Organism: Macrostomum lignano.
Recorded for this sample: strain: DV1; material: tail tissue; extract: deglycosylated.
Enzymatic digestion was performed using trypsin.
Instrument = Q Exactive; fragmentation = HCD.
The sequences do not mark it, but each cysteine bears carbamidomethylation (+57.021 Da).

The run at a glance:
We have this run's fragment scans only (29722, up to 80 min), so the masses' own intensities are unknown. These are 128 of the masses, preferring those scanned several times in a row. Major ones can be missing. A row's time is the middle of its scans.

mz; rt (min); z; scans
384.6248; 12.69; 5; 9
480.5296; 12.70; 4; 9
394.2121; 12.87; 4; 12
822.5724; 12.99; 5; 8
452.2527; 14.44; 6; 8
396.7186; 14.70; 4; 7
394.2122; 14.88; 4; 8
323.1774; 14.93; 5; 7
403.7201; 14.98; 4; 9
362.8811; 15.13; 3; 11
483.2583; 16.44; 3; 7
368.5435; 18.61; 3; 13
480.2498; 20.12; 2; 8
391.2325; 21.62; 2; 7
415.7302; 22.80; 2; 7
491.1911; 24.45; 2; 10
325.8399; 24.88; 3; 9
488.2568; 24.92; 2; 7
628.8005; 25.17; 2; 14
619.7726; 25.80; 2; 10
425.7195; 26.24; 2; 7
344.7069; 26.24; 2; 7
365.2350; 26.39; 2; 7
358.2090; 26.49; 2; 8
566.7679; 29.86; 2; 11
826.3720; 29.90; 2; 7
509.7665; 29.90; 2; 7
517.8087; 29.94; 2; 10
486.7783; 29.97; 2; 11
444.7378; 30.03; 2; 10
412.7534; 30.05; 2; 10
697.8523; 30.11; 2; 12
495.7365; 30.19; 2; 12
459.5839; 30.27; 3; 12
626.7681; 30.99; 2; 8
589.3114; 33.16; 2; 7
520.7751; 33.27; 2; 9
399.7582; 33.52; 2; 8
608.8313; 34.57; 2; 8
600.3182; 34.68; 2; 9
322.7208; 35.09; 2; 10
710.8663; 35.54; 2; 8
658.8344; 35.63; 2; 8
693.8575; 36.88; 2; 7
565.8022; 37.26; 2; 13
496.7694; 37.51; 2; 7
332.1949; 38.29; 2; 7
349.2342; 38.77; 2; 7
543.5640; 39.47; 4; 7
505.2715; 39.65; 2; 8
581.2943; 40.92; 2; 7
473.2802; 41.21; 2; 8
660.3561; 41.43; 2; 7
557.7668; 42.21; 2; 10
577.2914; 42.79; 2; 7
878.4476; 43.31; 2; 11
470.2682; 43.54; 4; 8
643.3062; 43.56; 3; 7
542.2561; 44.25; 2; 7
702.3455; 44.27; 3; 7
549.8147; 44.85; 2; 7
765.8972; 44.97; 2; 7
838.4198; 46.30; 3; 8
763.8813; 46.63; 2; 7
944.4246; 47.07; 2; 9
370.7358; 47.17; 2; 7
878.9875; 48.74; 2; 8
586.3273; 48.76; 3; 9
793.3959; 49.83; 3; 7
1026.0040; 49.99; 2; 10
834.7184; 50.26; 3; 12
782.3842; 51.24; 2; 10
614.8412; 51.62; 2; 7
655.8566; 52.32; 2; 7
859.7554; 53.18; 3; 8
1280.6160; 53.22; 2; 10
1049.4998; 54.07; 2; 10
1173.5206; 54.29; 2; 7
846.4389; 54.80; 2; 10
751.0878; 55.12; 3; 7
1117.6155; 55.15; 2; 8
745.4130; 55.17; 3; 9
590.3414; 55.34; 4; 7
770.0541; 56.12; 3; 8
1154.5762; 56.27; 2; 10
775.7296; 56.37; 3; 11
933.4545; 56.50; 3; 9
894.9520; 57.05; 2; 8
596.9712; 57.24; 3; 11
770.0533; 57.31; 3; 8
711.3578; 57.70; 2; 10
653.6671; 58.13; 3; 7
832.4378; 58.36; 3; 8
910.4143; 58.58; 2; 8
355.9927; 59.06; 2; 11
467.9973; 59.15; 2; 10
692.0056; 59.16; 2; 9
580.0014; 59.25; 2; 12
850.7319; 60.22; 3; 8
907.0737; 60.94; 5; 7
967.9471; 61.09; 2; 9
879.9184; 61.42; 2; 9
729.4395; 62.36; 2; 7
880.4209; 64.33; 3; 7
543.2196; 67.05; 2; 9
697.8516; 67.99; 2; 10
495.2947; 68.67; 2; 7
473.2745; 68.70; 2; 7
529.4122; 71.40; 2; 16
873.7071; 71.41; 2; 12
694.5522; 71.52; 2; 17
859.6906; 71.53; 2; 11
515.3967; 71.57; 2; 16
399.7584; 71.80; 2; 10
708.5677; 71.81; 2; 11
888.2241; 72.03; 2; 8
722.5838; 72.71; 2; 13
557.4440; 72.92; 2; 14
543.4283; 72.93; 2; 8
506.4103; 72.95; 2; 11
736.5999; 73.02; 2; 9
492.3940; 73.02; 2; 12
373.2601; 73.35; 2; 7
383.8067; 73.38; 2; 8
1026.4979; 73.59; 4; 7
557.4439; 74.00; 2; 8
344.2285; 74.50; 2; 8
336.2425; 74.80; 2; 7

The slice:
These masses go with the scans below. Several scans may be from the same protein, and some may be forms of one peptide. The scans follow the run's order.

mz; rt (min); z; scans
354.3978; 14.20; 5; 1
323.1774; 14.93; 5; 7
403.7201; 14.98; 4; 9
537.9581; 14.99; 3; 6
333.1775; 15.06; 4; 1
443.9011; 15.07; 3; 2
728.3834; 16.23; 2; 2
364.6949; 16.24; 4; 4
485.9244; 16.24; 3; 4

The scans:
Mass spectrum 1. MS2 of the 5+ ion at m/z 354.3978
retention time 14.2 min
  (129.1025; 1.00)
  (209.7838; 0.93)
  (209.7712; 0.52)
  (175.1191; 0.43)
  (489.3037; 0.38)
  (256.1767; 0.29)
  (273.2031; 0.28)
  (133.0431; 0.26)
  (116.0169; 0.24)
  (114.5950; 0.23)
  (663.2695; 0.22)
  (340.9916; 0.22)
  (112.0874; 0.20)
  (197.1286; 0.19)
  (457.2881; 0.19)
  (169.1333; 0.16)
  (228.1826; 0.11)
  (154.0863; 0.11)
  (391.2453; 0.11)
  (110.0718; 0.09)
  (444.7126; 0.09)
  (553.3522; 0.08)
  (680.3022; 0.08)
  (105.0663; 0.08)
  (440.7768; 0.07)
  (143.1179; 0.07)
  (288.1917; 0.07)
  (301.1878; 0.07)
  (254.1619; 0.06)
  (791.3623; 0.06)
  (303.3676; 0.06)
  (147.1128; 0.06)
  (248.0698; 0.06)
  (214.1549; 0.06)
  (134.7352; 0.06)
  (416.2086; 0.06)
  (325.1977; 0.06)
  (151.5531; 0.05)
Peaks accounted for:
y1 +R: 175.1191
y4 +PGK: 457.2881
y7^2 +APR: 391.2453
y8^2 +V: 440.7768
y9^2 +P: 489.3037
y10^2 +K: 553.3522
b2 +RV: 256.1767
b3 +C: 416.2086
b5 +SC: 663.2695
b6 +K: 791.3623
b7^2 +P: 444.7126
a2: 228.1826
APR internal: 325.1977
R-NH3 immonium: 112.0874
C(cam) immonium: 133.0431
Candidate sequences:
  RVCSCKPVAPRPGKR | very strong
From: VWFA domain-containing protein (BOX15_Mlig028212g1, A0A267GD50)

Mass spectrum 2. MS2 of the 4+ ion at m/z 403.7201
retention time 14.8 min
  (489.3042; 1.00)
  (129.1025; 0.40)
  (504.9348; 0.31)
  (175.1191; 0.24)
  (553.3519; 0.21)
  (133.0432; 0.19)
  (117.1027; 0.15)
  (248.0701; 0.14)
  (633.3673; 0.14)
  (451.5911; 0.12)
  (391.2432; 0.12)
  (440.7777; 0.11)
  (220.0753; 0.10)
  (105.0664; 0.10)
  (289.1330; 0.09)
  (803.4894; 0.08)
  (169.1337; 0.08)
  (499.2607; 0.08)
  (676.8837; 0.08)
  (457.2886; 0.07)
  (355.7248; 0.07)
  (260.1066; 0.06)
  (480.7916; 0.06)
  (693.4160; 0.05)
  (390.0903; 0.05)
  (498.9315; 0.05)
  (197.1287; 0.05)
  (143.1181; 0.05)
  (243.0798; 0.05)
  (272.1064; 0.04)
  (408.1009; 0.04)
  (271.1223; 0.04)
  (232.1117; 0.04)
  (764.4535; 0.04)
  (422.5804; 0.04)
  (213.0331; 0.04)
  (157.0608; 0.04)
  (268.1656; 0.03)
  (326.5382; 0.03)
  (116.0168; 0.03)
Relative to scan 1, this peptide measures about 156.10 Da lighter. The peaks in common include that scan's y1, y4, y7^2, y8^2, y9^2 and y10^2. Shifted by that mass: scan 1's b3 to 260.1066 (b2 here).
Peaks accounted for:
y1 +R: 175.1191
y4 +PGK: 457.2886
y6^2 +PR: 355.7248
y7^2 +A: 391.2432
y8^2 +V: 440.7777
y9^2 +P: 489.3042
y9^3: 326.5382
y10^2 +K: 553.3519
y11^2 +C: 633.3673
y11^3: 422.5804
y12^2 +S: 676.8837
y12^3: 451.5911
y13^3 +C: 504.9348
b2 +VC: 260.1066
y6-NH3: 693.4160
y7-NH3: 764.4535
y9-NH3^2: 480.7916
a2: 232.1117
PV-CO internal: 169.1337
PV internal: 197.1287
CS-CO internal: 220.0753
CS internal: 248.0701
PVA internal: 268.1656
CK internal: 289.1330
CSC-H2O internal: 390.0903
CSC internal: 408.1009
C(cam) immonium: 133.0432
Candidate sequences:
  VCSCKPVAPRPGKR | very strong
From: VWFA domain-containing protein (BOX15_Mlig028212g1, A0A267GD50)

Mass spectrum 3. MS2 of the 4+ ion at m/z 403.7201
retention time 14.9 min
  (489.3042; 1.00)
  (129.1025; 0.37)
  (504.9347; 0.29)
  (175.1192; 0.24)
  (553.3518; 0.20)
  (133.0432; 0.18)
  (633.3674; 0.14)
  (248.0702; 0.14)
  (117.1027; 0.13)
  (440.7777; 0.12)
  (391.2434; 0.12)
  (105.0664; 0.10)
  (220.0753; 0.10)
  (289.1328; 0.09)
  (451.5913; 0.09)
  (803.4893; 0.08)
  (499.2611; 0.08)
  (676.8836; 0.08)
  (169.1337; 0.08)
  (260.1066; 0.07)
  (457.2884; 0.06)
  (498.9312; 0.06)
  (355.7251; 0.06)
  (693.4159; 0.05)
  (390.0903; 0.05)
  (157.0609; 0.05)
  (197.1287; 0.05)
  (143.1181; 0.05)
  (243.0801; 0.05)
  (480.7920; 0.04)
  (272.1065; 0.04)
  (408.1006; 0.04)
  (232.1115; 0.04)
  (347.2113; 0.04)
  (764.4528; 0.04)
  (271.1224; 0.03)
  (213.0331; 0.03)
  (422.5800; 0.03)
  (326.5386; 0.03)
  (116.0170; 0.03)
Same precursor as scan 2 and at about the same time. Shared peaks include that scan's y9^2, y9^3, y10^2, y11^2, y11^3, y12^2, y12^3 and y13^3.
Peaks accounted for:
y1 +R: 175.1192
y4 +PGK: 457.2884
y6^2 +PR: 355.7251
y7^2 +A: 391.2434
y8^2 +V: 440.7777
y9^2 +P: 489.3042
y9^3: 326.5386
y10^2 +K: 553.3518
y11^2 +C: 633.3674
y11^3: 422.5800
y12^2 +S: 676.8836
y12^3: 451.5913
y13^3 +C: 504.9347
b2 +VC: 260.1066
y6-NH3: 693.4159
y6-NH3^2: 347.2113
y7-NH3: 764.4528
y9-NH3^2: 480.7920
a2: 232.1115
PV-CO internal: 169.1337
PV internal: 197.1287
CS-CO internal: 220.0753
CS internal: 248.0702
CK internal: 289.1328
CSC-H2O internal: 390.0903
CSC internal: 408.1006
C(cam) immonium: 133.0432
Candidate sequences:
  VCSCKPVAPRPGKR | very strong
From: VWFA domain-containing protein (BOX15_Mlig028212g1, A0A267GD50)

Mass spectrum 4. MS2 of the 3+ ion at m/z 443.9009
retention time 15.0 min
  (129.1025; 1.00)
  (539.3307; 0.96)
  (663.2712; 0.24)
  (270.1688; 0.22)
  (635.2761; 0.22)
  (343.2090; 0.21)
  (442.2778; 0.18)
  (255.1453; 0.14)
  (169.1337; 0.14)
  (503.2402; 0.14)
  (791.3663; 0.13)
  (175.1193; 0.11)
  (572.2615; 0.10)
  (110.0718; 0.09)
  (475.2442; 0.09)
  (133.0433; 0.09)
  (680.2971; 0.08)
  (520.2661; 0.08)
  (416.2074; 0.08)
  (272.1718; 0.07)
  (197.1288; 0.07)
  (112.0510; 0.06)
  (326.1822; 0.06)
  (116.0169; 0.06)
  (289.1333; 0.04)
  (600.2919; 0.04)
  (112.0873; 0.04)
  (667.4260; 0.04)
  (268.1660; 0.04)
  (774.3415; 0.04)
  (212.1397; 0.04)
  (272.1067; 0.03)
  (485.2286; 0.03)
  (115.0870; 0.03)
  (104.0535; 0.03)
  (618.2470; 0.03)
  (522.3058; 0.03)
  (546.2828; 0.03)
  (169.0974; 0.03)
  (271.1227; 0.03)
Relative to scan 1, this peptide measures about 438.27 Da lighter. The peaks in common include scan 1's b3, b5, b6 and y1. Shifted by that mass, divided by the ion's charge: that scan's y9^2 to 270.1688 (y5^2 here).
Peaks accounted for:
y1 +R: 175.1193
y2 +P: 272.1718
y3 +A: 343.2090
y4 +V: 442.2778
y5 +P: 539.3307
y5^2: 270.1688
y6 +K: 667.4260
b3 +RVC: 416.2074
b4 +S: 503.2402
b5 +C: 663.2712
b6 +K: 791.3663
y2-NH3: 255.1453
y3-NH3: 326.1822
y5-NH3: 522.3058
b4-H2O: 485.2286
b6-NH3: 774.3415
a4: 475.2442
a5: 635.2761
AP internal: 169.0974
PV-CO internal: 169.1337
PV internal: 197.1288
PVA internal: 268.1660
CK internal: 289.1333
R-NH3 immonium: 112.0873
C(cam) immonium: 133.0433
Candidate sequences:
  RVCSCKPVAPR | very strong
From: VWFA domain-containing protein (BOX15_Mlig028212g1, A0A267GD50)

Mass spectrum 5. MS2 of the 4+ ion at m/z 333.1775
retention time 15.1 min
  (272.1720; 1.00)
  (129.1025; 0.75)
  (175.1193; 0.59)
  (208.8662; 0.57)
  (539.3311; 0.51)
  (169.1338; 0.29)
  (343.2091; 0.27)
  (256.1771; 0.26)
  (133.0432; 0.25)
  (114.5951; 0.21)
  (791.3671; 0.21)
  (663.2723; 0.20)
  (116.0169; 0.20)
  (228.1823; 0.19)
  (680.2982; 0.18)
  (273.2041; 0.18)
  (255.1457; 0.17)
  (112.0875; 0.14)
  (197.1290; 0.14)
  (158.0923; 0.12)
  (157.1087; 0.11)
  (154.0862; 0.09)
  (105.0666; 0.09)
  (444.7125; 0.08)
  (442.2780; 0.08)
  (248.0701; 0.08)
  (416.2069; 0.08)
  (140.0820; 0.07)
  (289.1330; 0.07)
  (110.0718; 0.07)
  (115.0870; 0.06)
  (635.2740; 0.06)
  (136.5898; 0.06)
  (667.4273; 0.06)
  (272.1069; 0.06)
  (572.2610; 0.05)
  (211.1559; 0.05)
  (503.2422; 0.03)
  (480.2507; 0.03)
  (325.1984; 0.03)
Same neutral mass as scan 4, in a different charge state and at about the same time. Recurring here: that scan's b5, b6, y1, y2, y3, y4, y5 and y6.
Peaks accounted for:
y1 +R: 175.1193
y2 +P: 272.1720
y2^2: 136.5898
y3 +A: 343.2091
y4 +V: 442.2780
y5 +P: 539.3311
y6 +K: 667.4273
b2 +RV: 256.1771
b3 +C: 416.2069
b4 +S: 503.2422
b5 +C: 663.2723
b6 +K: 791.3671
b7^2 +P: 444.7125
y1-H2O: 157.1087
y1-NH3: 158.0923
y2-NH3: 255.1457
y3-H2O: 325.1984
a2: 228.1823
a5: 635.2740
PV-CO internal: 169.1338
PV internal: 197.1290
CS internal: 248.0701
CK internal: 289.1330
R-NH3 immonium: 112.0875
C(cam) immonium: 133.0432
Candidate sequences:
  RVCSCKPVAPR | very strong
From: VWFA domain-containing protein (BOX15_Mlig028212g1, A0A267GD50)

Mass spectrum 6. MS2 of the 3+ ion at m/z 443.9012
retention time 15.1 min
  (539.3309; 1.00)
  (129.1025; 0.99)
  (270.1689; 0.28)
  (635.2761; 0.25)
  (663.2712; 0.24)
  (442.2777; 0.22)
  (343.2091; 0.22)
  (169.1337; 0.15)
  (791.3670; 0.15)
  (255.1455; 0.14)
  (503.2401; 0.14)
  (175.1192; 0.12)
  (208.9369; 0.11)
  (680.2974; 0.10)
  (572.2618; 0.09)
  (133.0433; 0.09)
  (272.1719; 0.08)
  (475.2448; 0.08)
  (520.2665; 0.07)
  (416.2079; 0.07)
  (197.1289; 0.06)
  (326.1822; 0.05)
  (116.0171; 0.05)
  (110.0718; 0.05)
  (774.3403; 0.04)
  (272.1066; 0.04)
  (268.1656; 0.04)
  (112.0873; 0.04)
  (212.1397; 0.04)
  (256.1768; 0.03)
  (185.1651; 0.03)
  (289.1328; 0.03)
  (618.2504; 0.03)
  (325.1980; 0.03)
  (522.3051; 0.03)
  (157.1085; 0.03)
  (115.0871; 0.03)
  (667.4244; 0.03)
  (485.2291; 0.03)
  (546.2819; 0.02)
Same neutral mass as scan 5, at another charge and at about the same time. The peaks in common include that scan's b5, b6, y1, y2, y3, y4, y5 and y6.
Peaks accounted for:
y1 +R: 175.1192
y2 +P: 272.1719
y3 +A: 343.2091
y4 +V: 442.2777
y5 +P: 539.3309
y5^2: 270.1689
y6 +K: 667.4244
b2 +RV: 256.1768
b3 +C: 416.2079
b4 +S: 503.2401
b5 +C: 663.2712
b6 +K: 791.3670
y1-H2O: 157.1085
y2-NH3: 255.1455
y3-H2O: 325.1980
y3-NH3: 326.1822
y5-NH3: 522.3051
b4-H2O: 485.2291
b6-NH3: 774.3403
a4: 475.2448
a5: 635.2761
PV-CO internal: 169.1337
PV internal: 197.1289
PVA internal: 268.1656
CK internal: 289.1328
R-NH3 immonium: 112.0873
C(cam) immonium: 133.0433
Candidate sequences:
  RVCSCKPVAPR | very strong
From: VWFA domain-containing protein (BOX15_Mlig028212g1, A0A267GD50)

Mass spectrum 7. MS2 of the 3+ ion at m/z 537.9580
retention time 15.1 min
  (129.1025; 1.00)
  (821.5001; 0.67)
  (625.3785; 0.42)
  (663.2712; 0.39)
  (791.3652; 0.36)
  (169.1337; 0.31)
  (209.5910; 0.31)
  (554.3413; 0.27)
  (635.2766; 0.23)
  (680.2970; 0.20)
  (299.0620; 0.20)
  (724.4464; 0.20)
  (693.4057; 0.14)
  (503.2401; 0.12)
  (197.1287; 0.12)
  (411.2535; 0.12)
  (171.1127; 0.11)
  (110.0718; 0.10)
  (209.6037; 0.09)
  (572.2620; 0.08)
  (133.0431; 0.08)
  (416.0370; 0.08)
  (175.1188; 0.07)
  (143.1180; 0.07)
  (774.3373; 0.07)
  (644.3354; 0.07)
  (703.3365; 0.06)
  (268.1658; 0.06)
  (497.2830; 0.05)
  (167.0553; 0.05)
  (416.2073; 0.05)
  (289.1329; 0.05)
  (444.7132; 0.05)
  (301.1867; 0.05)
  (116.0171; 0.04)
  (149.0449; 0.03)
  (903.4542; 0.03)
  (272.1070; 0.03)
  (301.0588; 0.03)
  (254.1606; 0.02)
Relative to scan 1, the neutral mass is about 156.10 Da lighter. Recurring here: scan 1's b3, b5, b6 and b7^2. Shifted by that mass, divided by the ion's charge: that scan's y4 to 301.1867 (y3 here), y9^2 to 411.2535 (y8^2 here).
Peaks accounted for:
y3 +PGK: 301.1867
y5 +PR: 554.3413
y6 +A: 625.3785
y7 +V: 724.4464
y8 +P: 821.5001
y8^2: 411.2535
b3 +RVC: 416.2073
b4 +S: 503.2401
b5 +C: 663.2712
b6 +K: 791.3652
b7^2 +P: 444.7132
y1-H2O: 129.1025
b6-NH3: 774.3373
a5: 635.2766
VA-CO internal: 143.1180
PV-CO internal: 169.1337
VA internal: 171.1127
PV internal: 197.1287
PR internal: 254.1606
PVA internal: 268.1658
CK internal: 289.1329
C(cam) immonium: 133.0431
Candidate sequences:
  RVCSCKPVAPRPGK | very strong
From: VWFA domain-containing protein (BOX15_Mlig028212g1, A0A267GD50)

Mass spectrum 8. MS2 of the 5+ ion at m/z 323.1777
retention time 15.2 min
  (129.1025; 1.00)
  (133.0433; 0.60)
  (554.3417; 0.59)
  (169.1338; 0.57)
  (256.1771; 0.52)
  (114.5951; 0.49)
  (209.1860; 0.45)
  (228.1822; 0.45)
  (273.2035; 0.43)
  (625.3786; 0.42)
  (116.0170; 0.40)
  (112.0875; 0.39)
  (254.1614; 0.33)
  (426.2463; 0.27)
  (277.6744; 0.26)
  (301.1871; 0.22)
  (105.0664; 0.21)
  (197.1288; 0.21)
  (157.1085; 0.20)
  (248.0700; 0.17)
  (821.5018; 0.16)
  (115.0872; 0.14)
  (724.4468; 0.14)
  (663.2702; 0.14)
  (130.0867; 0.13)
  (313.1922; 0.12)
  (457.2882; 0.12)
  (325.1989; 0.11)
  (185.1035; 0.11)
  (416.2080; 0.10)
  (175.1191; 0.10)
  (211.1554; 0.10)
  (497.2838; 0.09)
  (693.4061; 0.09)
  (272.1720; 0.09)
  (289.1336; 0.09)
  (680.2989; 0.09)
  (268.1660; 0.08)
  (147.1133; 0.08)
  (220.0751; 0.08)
Same neutral mass as scan 7, in a different charge state and at about the same time. Shared peaks include scan 7's b3, b5, y3, y5, y6, y7 and y8.
Peaks accounted for:
y1 +K: 147.1133
y3 +PG: 301.1871
y4 +R: 457.2882
y5 +P: 554.3417
y5^2: 277.6744
y6 +A: 625.3786
y6^2: 313.1922
y7 +V: 724.4468
y8 +P: 821.5018
b2 +RV: 256.1771
b3 +C: 416.2080
b5 +SC: 663.2702
y1-H2O: 129.1025
y1-NH3: 130.0867
a2: 228.1822
PVA internal: 268.1660
APR internal: 325.1989
R-NH3 immonium: 112.0875
C(cam) immonium: 133.0433
Candidate sequences:
  RVCSCKPVAPRPGK | very strong
From: VWFA domain-containing protein (BOX15_Mlig028212g1, A0A267GD50)

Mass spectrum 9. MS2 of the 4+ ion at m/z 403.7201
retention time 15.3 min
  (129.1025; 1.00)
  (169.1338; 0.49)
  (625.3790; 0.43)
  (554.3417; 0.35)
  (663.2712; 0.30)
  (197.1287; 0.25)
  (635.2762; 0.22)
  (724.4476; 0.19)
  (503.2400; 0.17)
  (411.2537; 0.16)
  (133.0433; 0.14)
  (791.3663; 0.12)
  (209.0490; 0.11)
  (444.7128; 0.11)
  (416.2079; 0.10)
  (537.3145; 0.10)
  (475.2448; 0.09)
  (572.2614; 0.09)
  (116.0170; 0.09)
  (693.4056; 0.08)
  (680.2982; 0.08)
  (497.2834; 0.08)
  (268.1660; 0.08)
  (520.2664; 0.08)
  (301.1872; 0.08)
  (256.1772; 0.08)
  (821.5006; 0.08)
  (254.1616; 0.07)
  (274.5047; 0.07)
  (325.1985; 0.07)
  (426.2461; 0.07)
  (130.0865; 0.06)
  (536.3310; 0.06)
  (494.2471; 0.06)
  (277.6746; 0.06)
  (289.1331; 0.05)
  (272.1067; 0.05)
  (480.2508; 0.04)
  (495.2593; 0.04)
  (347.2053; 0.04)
The same neutral mass as scan 8, at another charge and at about the same time. Shared peaks include scan 8's b3, b5, y3, y5, y5^2, y6, y7 and y8.
Peaks accounted for:
y3 +PGK: 301.1872
y5 +PR: 554.3417
y5^2: 277.6746
y6 +A: 625.3790
y7 +V: 724.4476
y8 +P: 821.5006
y8^2: 411.2537
y8^3: 274.5047
b2 +RV: 256.1772
b3 +C: 416.2079
b4 +S: 503.2400
b5 +C: 663.2712
b6 +K: 791.3663
b7^2 +P: 444.7128
b8^2 +V: 494.2471
y1-H2O: 129.1025
y1-NH3: 130.0865
y5-NH3: 537.3145
a4: 475.2448
a5: 635.2762
PV-CO internal: 169.1338
PV internal: 197.1287
PR internal: 254.1616
PVA internal: 268.1660
CK internal: 289.1331
APR internal: 325.1985
C(cam) immonium: 133.0433
Candidate sequences:
  RVCSCKPVAPRPGK | very strong
From: VWFA domain-containing protein (BOX15_Mlig028212g1, A0A267GD50)

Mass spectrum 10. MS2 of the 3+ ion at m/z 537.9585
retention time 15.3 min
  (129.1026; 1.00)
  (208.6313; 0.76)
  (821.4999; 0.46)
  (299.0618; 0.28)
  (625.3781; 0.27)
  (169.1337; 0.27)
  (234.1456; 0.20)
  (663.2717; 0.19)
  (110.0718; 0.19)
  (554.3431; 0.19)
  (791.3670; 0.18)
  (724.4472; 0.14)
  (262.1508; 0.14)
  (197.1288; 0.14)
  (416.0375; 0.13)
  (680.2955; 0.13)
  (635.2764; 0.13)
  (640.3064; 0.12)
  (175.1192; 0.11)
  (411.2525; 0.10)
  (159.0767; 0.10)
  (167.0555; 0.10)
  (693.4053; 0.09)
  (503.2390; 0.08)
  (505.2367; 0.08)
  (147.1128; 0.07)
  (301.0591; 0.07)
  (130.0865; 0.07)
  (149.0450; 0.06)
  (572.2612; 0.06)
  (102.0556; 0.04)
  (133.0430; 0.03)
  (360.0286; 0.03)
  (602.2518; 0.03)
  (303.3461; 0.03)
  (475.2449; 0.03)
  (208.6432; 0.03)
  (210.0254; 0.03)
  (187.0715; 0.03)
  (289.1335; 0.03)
The same precursor as scan 7 and at about the same time. Recurring here: that scan's b4, b5, b6, y5, y6, y7, y8 and y8^2.
Peaks accounted for:
y1 +K: 147.1128
y5: 554.3431
y6 +A: 625.3781
y7 +V: 724.4472
y8 +P: 821.4999
y8^2: 411.2525
b4: 503.2390
b5 +C: 663.2717
b6 +K: 791.3670
y1-H2O: 129.1026
y1-NH3: 130.0865
a4: 475.2449
a5: 635.2764
C(cam) immonium: 133.0430
Candidate sequences:
  RVCSCKPVAPRPGK | very strong
From: VWFA domain-containing protein (BOX15_Mlig028212g1, A0A267GD50)

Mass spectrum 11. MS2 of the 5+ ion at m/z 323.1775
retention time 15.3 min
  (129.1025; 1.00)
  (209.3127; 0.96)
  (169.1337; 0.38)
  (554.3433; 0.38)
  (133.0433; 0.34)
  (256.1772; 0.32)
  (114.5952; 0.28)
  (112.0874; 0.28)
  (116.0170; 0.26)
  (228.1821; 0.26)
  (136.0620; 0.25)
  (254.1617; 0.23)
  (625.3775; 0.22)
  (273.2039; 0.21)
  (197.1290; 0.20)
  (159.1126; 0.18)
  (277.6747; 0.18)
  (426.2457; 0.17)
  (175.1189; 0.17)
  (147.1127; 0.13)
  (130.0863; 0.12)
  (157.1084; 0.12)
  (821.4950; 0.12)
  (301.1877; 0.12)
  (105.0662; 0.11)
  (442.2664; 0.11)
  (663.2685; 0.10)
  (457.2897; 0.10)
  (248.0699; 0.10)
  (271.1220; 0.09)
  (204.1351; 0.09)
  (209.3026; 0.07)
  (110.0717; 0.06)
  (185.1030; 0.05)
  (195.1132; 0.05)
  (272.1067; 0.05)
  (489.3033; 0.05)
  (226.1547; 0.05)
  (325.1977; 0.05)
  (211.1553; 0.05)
The same neutral mass as scan 9, at another charge and at about the same time. Shared peaks include scan 9's b2, b5, y3, y5, y5^2, y6 and y8.
Peaks accounted for:
y1 +K: 147.1127
y2 +G: 204.1351
y3 +P: 301.1877
y4 +R: 457.2897
y5 +P: 554.3433
y5^2: 277.6747
y6 +A: 625.3775
y8 +PV: 821.4950
b2 +RV: 256.1772
b5 +CSC: 663.2685
y1-H2O: 129.1025
y1-NH3: 130.0863
a2: 228.1821
APR internal: 325.1977
R-NH3 immonium: 112.0874
C(cam) immonium: 133.0433
Candidate sequences:
  RVCSCKPVAPRPGK | very strong
From: VWFA domain-containing protein (BOX15_Mlig028212g1, A0A267GD50)

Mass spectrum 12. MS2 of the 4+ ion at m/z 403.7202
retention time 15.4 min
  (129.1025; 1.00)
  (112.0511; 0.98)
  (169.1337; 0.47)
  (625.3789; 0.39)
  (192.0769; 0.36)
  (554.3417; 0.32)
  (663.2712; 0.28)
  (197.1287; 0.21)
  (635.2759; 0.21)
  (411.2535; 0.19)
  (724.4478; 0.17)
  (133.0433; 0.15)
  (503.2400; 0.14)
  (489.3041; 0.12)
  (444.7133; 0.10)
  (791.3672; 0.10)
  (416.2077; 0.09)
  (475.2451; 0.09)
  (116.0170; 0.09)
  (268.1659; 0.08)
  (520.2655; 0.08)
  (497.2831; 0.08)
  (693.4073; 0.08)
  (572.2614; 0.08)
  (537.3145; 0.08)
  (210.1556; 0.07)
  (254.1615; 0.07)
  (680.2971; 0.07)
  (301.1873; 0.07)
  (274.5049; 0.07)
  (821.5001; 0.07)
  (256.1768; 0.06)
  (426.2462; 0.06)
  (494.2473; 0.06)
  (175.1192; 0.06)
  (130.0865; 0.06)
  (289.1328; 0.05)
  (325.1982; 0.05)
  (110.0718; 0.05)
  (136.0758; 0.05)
Same precursor as scan 9 and at about the same time. Shared peaks include that scan's b8^2, y3, y5, y6, y7, y8, y8^2 and y8^3.
Peaks accounted for:
y3 +PGK: 301.1873
y5 +PR: 554.3417
y6 +A: 625.3789
y7 +V: 724.4478
y8 +P: 821.5001
y8^2: 411.2535
y8^3: 274.5049
b2 +RV: 256.1768
b3 +C: 416.2077
b4 +S: 503.2400
b5 +C: 663.2712
b6 +K: 791.3672
b7^2 +P: 444.7133
b8^2 +V: 494.2473
y1-H2O: 129.1025
y1-NH3: 130.0865
y5-NH3: 537.3145
a4: 475.2451
a5: 635.2759
PVA internal: 268.1659
APR internal: 325.1982
C(cam) immonium: 133.0433
Candidate sequences:
  RVCSCKPVAPRPGK | very strong
From: VWFA domain-containing protein (BOX15_Mlig028212g1, A0A267GD50)

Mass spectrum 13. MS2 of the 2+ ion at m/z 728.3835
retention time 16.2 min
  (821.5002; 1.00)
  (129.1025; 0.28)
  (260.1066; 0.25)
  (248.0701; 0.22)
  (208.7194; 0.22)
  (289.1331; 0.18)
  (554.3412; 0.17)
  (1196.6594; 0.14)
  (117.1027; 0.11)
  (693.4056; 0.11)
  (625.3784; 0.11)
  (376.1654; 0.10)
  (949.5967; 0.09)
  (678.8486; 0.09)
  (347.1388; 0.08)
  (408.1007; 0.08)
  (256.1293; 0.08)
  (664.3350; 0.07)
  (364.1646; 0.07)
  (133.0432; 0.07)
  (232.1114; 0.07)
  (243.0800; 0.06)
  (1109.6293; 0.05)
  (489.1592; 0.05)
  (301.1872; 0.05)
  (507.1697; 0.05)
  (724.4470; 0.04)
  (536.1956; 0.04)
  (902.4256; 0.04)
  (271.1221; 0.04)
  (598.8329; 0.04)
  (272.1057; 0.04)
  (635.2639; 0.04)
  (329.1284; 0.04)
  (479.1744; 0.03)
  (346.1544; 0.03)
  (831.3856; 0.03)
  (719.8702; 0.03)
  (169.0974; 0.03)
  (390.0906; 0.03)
Relative to scan 11, this peptide measures about 156.10 Da lighter. The peaks in common include scan 11's y3, y5, y6 and y8. Shifted by that mass: that scan's b5 to 507.1697 (b4 here).
Peaks accounted for:
y3 +PGK: 301.1872
y5 +PR: 554.3412
y6 +A: 625.3784
y7 +V: 724.4470
y8 +P: 821.5002
y9 +K: 949.5967
y10 +C: 1109.6293
y11 +S: 1196.6594
y11^2: 598.8329
y12^2 +C: 678.8486
b2 +VC: 260.1066
b3 +S: 347.1388
b4 +C: 507.1697
b5 +K: 635.2639
b7 +PV: 831.3856
b8 +A: 902.4256
y1-H2O: 129.1025
b3-H2O: 329.1284
b4-H2O: 489.1592
a2: 232.1114
a4: 479.1744
prec-NH3^2: 719.8702
AP internal: 169.0974
CS internal: 248.0701
CK internal: 289.1331
SCK internal: 376.1654
CSC-H2O internal: 390.0906
CSC internal: 408.1007
CSCK internal: 536.1956
C(cam) immonium: 133.0432
Candidate sequences:
  VCSCKPVAPRPGK | very strong
From: VWFA domain-containing protein (BOX15_Mlig028212g1, A0A267GD50)

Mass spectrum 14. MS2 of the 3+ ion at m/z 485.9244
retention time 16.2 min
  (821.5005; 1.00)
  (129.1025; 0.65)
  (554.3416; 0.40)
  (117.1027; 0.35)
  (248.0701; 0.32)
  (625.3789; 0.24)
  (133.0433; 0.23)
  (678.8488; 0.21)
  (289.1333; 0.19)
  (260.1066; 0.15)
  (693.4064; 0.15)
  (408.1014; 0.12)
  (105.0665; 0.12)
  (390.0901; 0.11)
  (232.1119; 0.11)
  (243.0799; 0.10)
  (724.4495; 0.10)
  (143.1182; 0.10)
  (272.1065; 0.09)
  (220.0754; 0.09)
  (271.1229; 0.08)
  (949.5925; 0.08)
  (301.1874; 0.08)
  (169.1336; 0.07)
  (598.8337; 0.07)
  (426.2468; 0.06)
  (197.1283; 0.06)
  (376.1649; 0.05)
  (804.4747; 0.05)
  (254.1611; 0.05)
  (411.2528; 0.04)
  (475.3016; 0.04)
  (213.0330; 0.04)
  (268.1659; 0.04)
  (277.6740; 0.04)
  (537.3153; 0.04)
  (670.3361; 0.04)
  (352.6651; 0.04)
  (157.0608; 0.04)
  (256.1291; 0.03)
The same neutral mass as scan 13, at another charge and at about the same time. Shared peaks include scan 13's y3, y5, y6, y7, y8, y9, y11^2 and y12^2.
Peaks accounted for:
y3 +PGK: 301.1874
y5 +PR: 554.3416
y5^2: 277.6740
y6 +A: 625.3789
y7 +V: 724.4495
y8 +P: 821.5005
y8^2: 411.2528
y9 +K: 949.5925
y9^2: 475.3016
y11^2 +SC: 598.8337
y12^2 +C: 678.8488
b2 +VC: 260.1066
y1-H2O: 129.1025
y5-NH3: 537.3153
y8-NH3: 804.4747
y12-NH3^2: 670.3361
a2: 232.1119
PV-CO internal: 169.1336
PV internal: 197.1283
CS-CO internal: 220.0754
CS internal: 248.0701
PR internal: 254.1611
PVA internal: 268.1659
CK internal: 289.1333
SCK internal: 376.1649
CSC-H2O internal: 390.0901
CSC internal: 408.1014
C(cam) immonium: 133.0433
Candidate sequences:
  VCSCKPVAPRPGK | very strong
From: VWFA domain-containing protein (BOX15_Mlig028212g1, A0A267GD50)

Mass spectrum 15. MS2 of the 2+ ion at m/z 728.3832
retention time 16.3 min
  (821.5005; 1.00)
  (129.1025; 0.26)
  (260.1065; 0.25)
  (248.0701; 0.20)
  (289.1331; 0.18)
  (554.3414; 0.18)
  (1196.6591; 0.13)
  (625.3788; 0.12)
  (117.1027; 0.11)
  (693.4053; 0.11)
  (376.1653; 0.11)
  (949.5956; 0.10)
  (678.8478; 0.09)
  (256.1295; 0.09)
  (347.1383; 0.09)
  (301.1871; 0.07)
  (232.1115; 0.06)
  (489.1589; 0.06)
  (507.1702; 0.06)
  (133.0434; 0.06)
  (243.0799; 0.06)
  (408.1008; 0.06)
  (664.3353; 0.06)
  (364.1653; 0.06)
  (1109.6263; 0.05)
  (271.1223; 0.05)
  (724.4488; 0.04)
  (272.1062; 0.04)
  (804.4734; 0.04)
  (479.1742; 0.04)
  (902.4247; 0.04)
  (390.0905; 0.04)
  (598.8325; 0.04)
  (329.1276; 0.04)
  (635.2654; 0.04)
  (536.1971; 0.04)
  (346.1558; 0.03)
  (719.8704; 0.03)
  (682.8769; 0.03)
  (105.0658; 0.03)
Same neutral mass as scan 14, at another charge and at about the same time. Recurring here: scan 14's y3, y5, y6, y7, y8, y9, y11^2 and y12^2.
Peaks accounted for:
y3 +PGK: 301.1871
y5 +PR: 554.3414
y6 +A: 625.3788
y7 +V: 724.4488
y8 +P: 821.5005
y9 +K: 949.5956
y10 +C: 1109.6263
y11 +S: 1196.6591
y11^2: 598.8325
y12^2 +C: 678.8478
b2 +VC: 260.1065
b3 +S: 347.1383
b4 +C: 507.1702
b5 +K: 635.2654
b8 +PVA: 902.4247
y1-H2O: 129.1025
y8-NH3: 804.4734
b3-H2O: 329.1276
b4-H2O: 489.1589
a2: 232.1115
a4: 479.1742
prec-NH3^2: 719.8704
CS internal: 248.0701
CK internal: 289.1331
SCK internal: 376.1653
CSC-H2O internal: 390.0905
CSC internal: 408.1008
CSCK internal: 536.1971
C(cam) immonium: 133.0434
Candidate sequences:
  VCSCKPVAPRPGK | very strong
From: VWFA domain-containing protein (BOX15_Mlig028212g1, A0A267GD50)

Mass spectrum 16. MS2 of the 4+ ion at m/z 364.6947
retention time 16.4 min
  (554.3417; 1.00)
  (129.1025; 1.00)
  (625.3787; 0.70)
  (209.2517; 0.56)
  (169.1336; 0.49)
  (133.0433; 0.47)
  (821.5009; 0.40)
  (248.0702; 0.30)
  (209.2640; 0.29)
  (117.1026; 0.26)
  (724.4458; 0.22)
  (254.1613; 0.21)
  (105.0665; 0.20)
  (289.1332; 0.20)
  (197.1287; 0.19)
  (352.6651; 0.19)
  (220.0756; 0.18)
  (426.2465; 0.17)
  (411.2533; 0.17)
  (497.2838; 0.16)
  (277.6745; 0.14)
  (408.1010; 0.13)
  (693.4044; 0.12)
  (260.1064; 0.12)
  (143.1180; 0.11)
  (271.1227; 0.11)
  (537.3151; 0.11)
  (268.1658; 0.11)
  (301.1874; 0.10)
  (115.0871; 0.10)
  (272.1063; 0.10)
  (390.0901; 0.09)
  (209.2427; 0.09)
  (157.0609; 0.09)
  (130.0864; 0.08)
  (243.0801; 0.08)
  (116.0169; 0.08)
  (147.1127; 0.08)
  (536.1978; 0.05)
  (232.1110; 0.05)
The same neutral mass as scan 14, in a different charge state and at about the same time. The peaks in common include scan 14's b2, y3, y5, y5^2, y6, y7, y8 and y8^2.
Peaks accounted for:
y1 +K: 147.1127
y3 +PG: 301.1874
y5 +PR: 554.3417
y5^2: 277.6745
y6 +A: 625.3787
y7 +V: 724.4458
y8 +P: 821.5009
y8^2: 411.2533
b2 +VC: 260.1064
y1-H2O: 129.1025
y1-NH3: 130.0864
y5-NH3: 537.3151
a2: 232.1110
PVA internal: 268.1658
CSC-H2O internal: 390.0901
CSC internal: 408.1010
CSCK internal: 536.1978
C(cam) immonium: 133.0433
Candidate sequences:
  VCSCKPVAPRPGK | very strong
From: VWFA domain-containing protein (BOX15_Mlig028212g1, A0A267GD50)

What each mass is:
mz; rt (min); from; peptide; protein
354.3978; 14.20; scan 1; RVCSCKPVAPRPGKR; VWFA domain-containing protein (A0A267GD50)
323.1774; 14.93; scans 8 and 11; RVCSCKPVAPRPGK; VWFA domain-containing protein (A0A267GD50)
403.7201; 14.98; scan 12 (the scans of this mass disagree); RVCSCKPVAPRPGK; VWFA domain-containing protein (A0A267GD50)
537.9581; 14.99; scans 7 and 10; RVCSCKPVAPRPGK; VWFA domain-containing protein (A0A267GD50)
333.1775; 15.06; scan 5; RVCSCKPVAPR; VWFA domain-containing protein (A0A267GD50)
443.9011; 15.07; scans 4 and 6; RVCSCKPVAPR; VWFA domain-containing protein (A0A267GD50)
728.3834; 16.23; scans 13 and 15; VCSCKPVAPRPGK; VWFA domain-containing protein (A0A267GD50)
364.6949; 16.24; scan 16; VCSCKPVAPRPGK; VWFA domain-containing protein (A0A267GD50)
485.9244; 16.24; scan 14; VCSCKPVAPRPGK; VWFA domain-containing protein (A0A267GD50)

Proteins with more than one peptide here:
- Scans 1, 2, 3, 4, 5, 6, 7, 8, 9, 10, 11, 12, 13, 14, 15 and 16: 5 peptides of VWFA domain-containing protein (BOX15_Mlig028212g1, A0A267GD50). These scans cover residues 38-52 of its 1691 residues.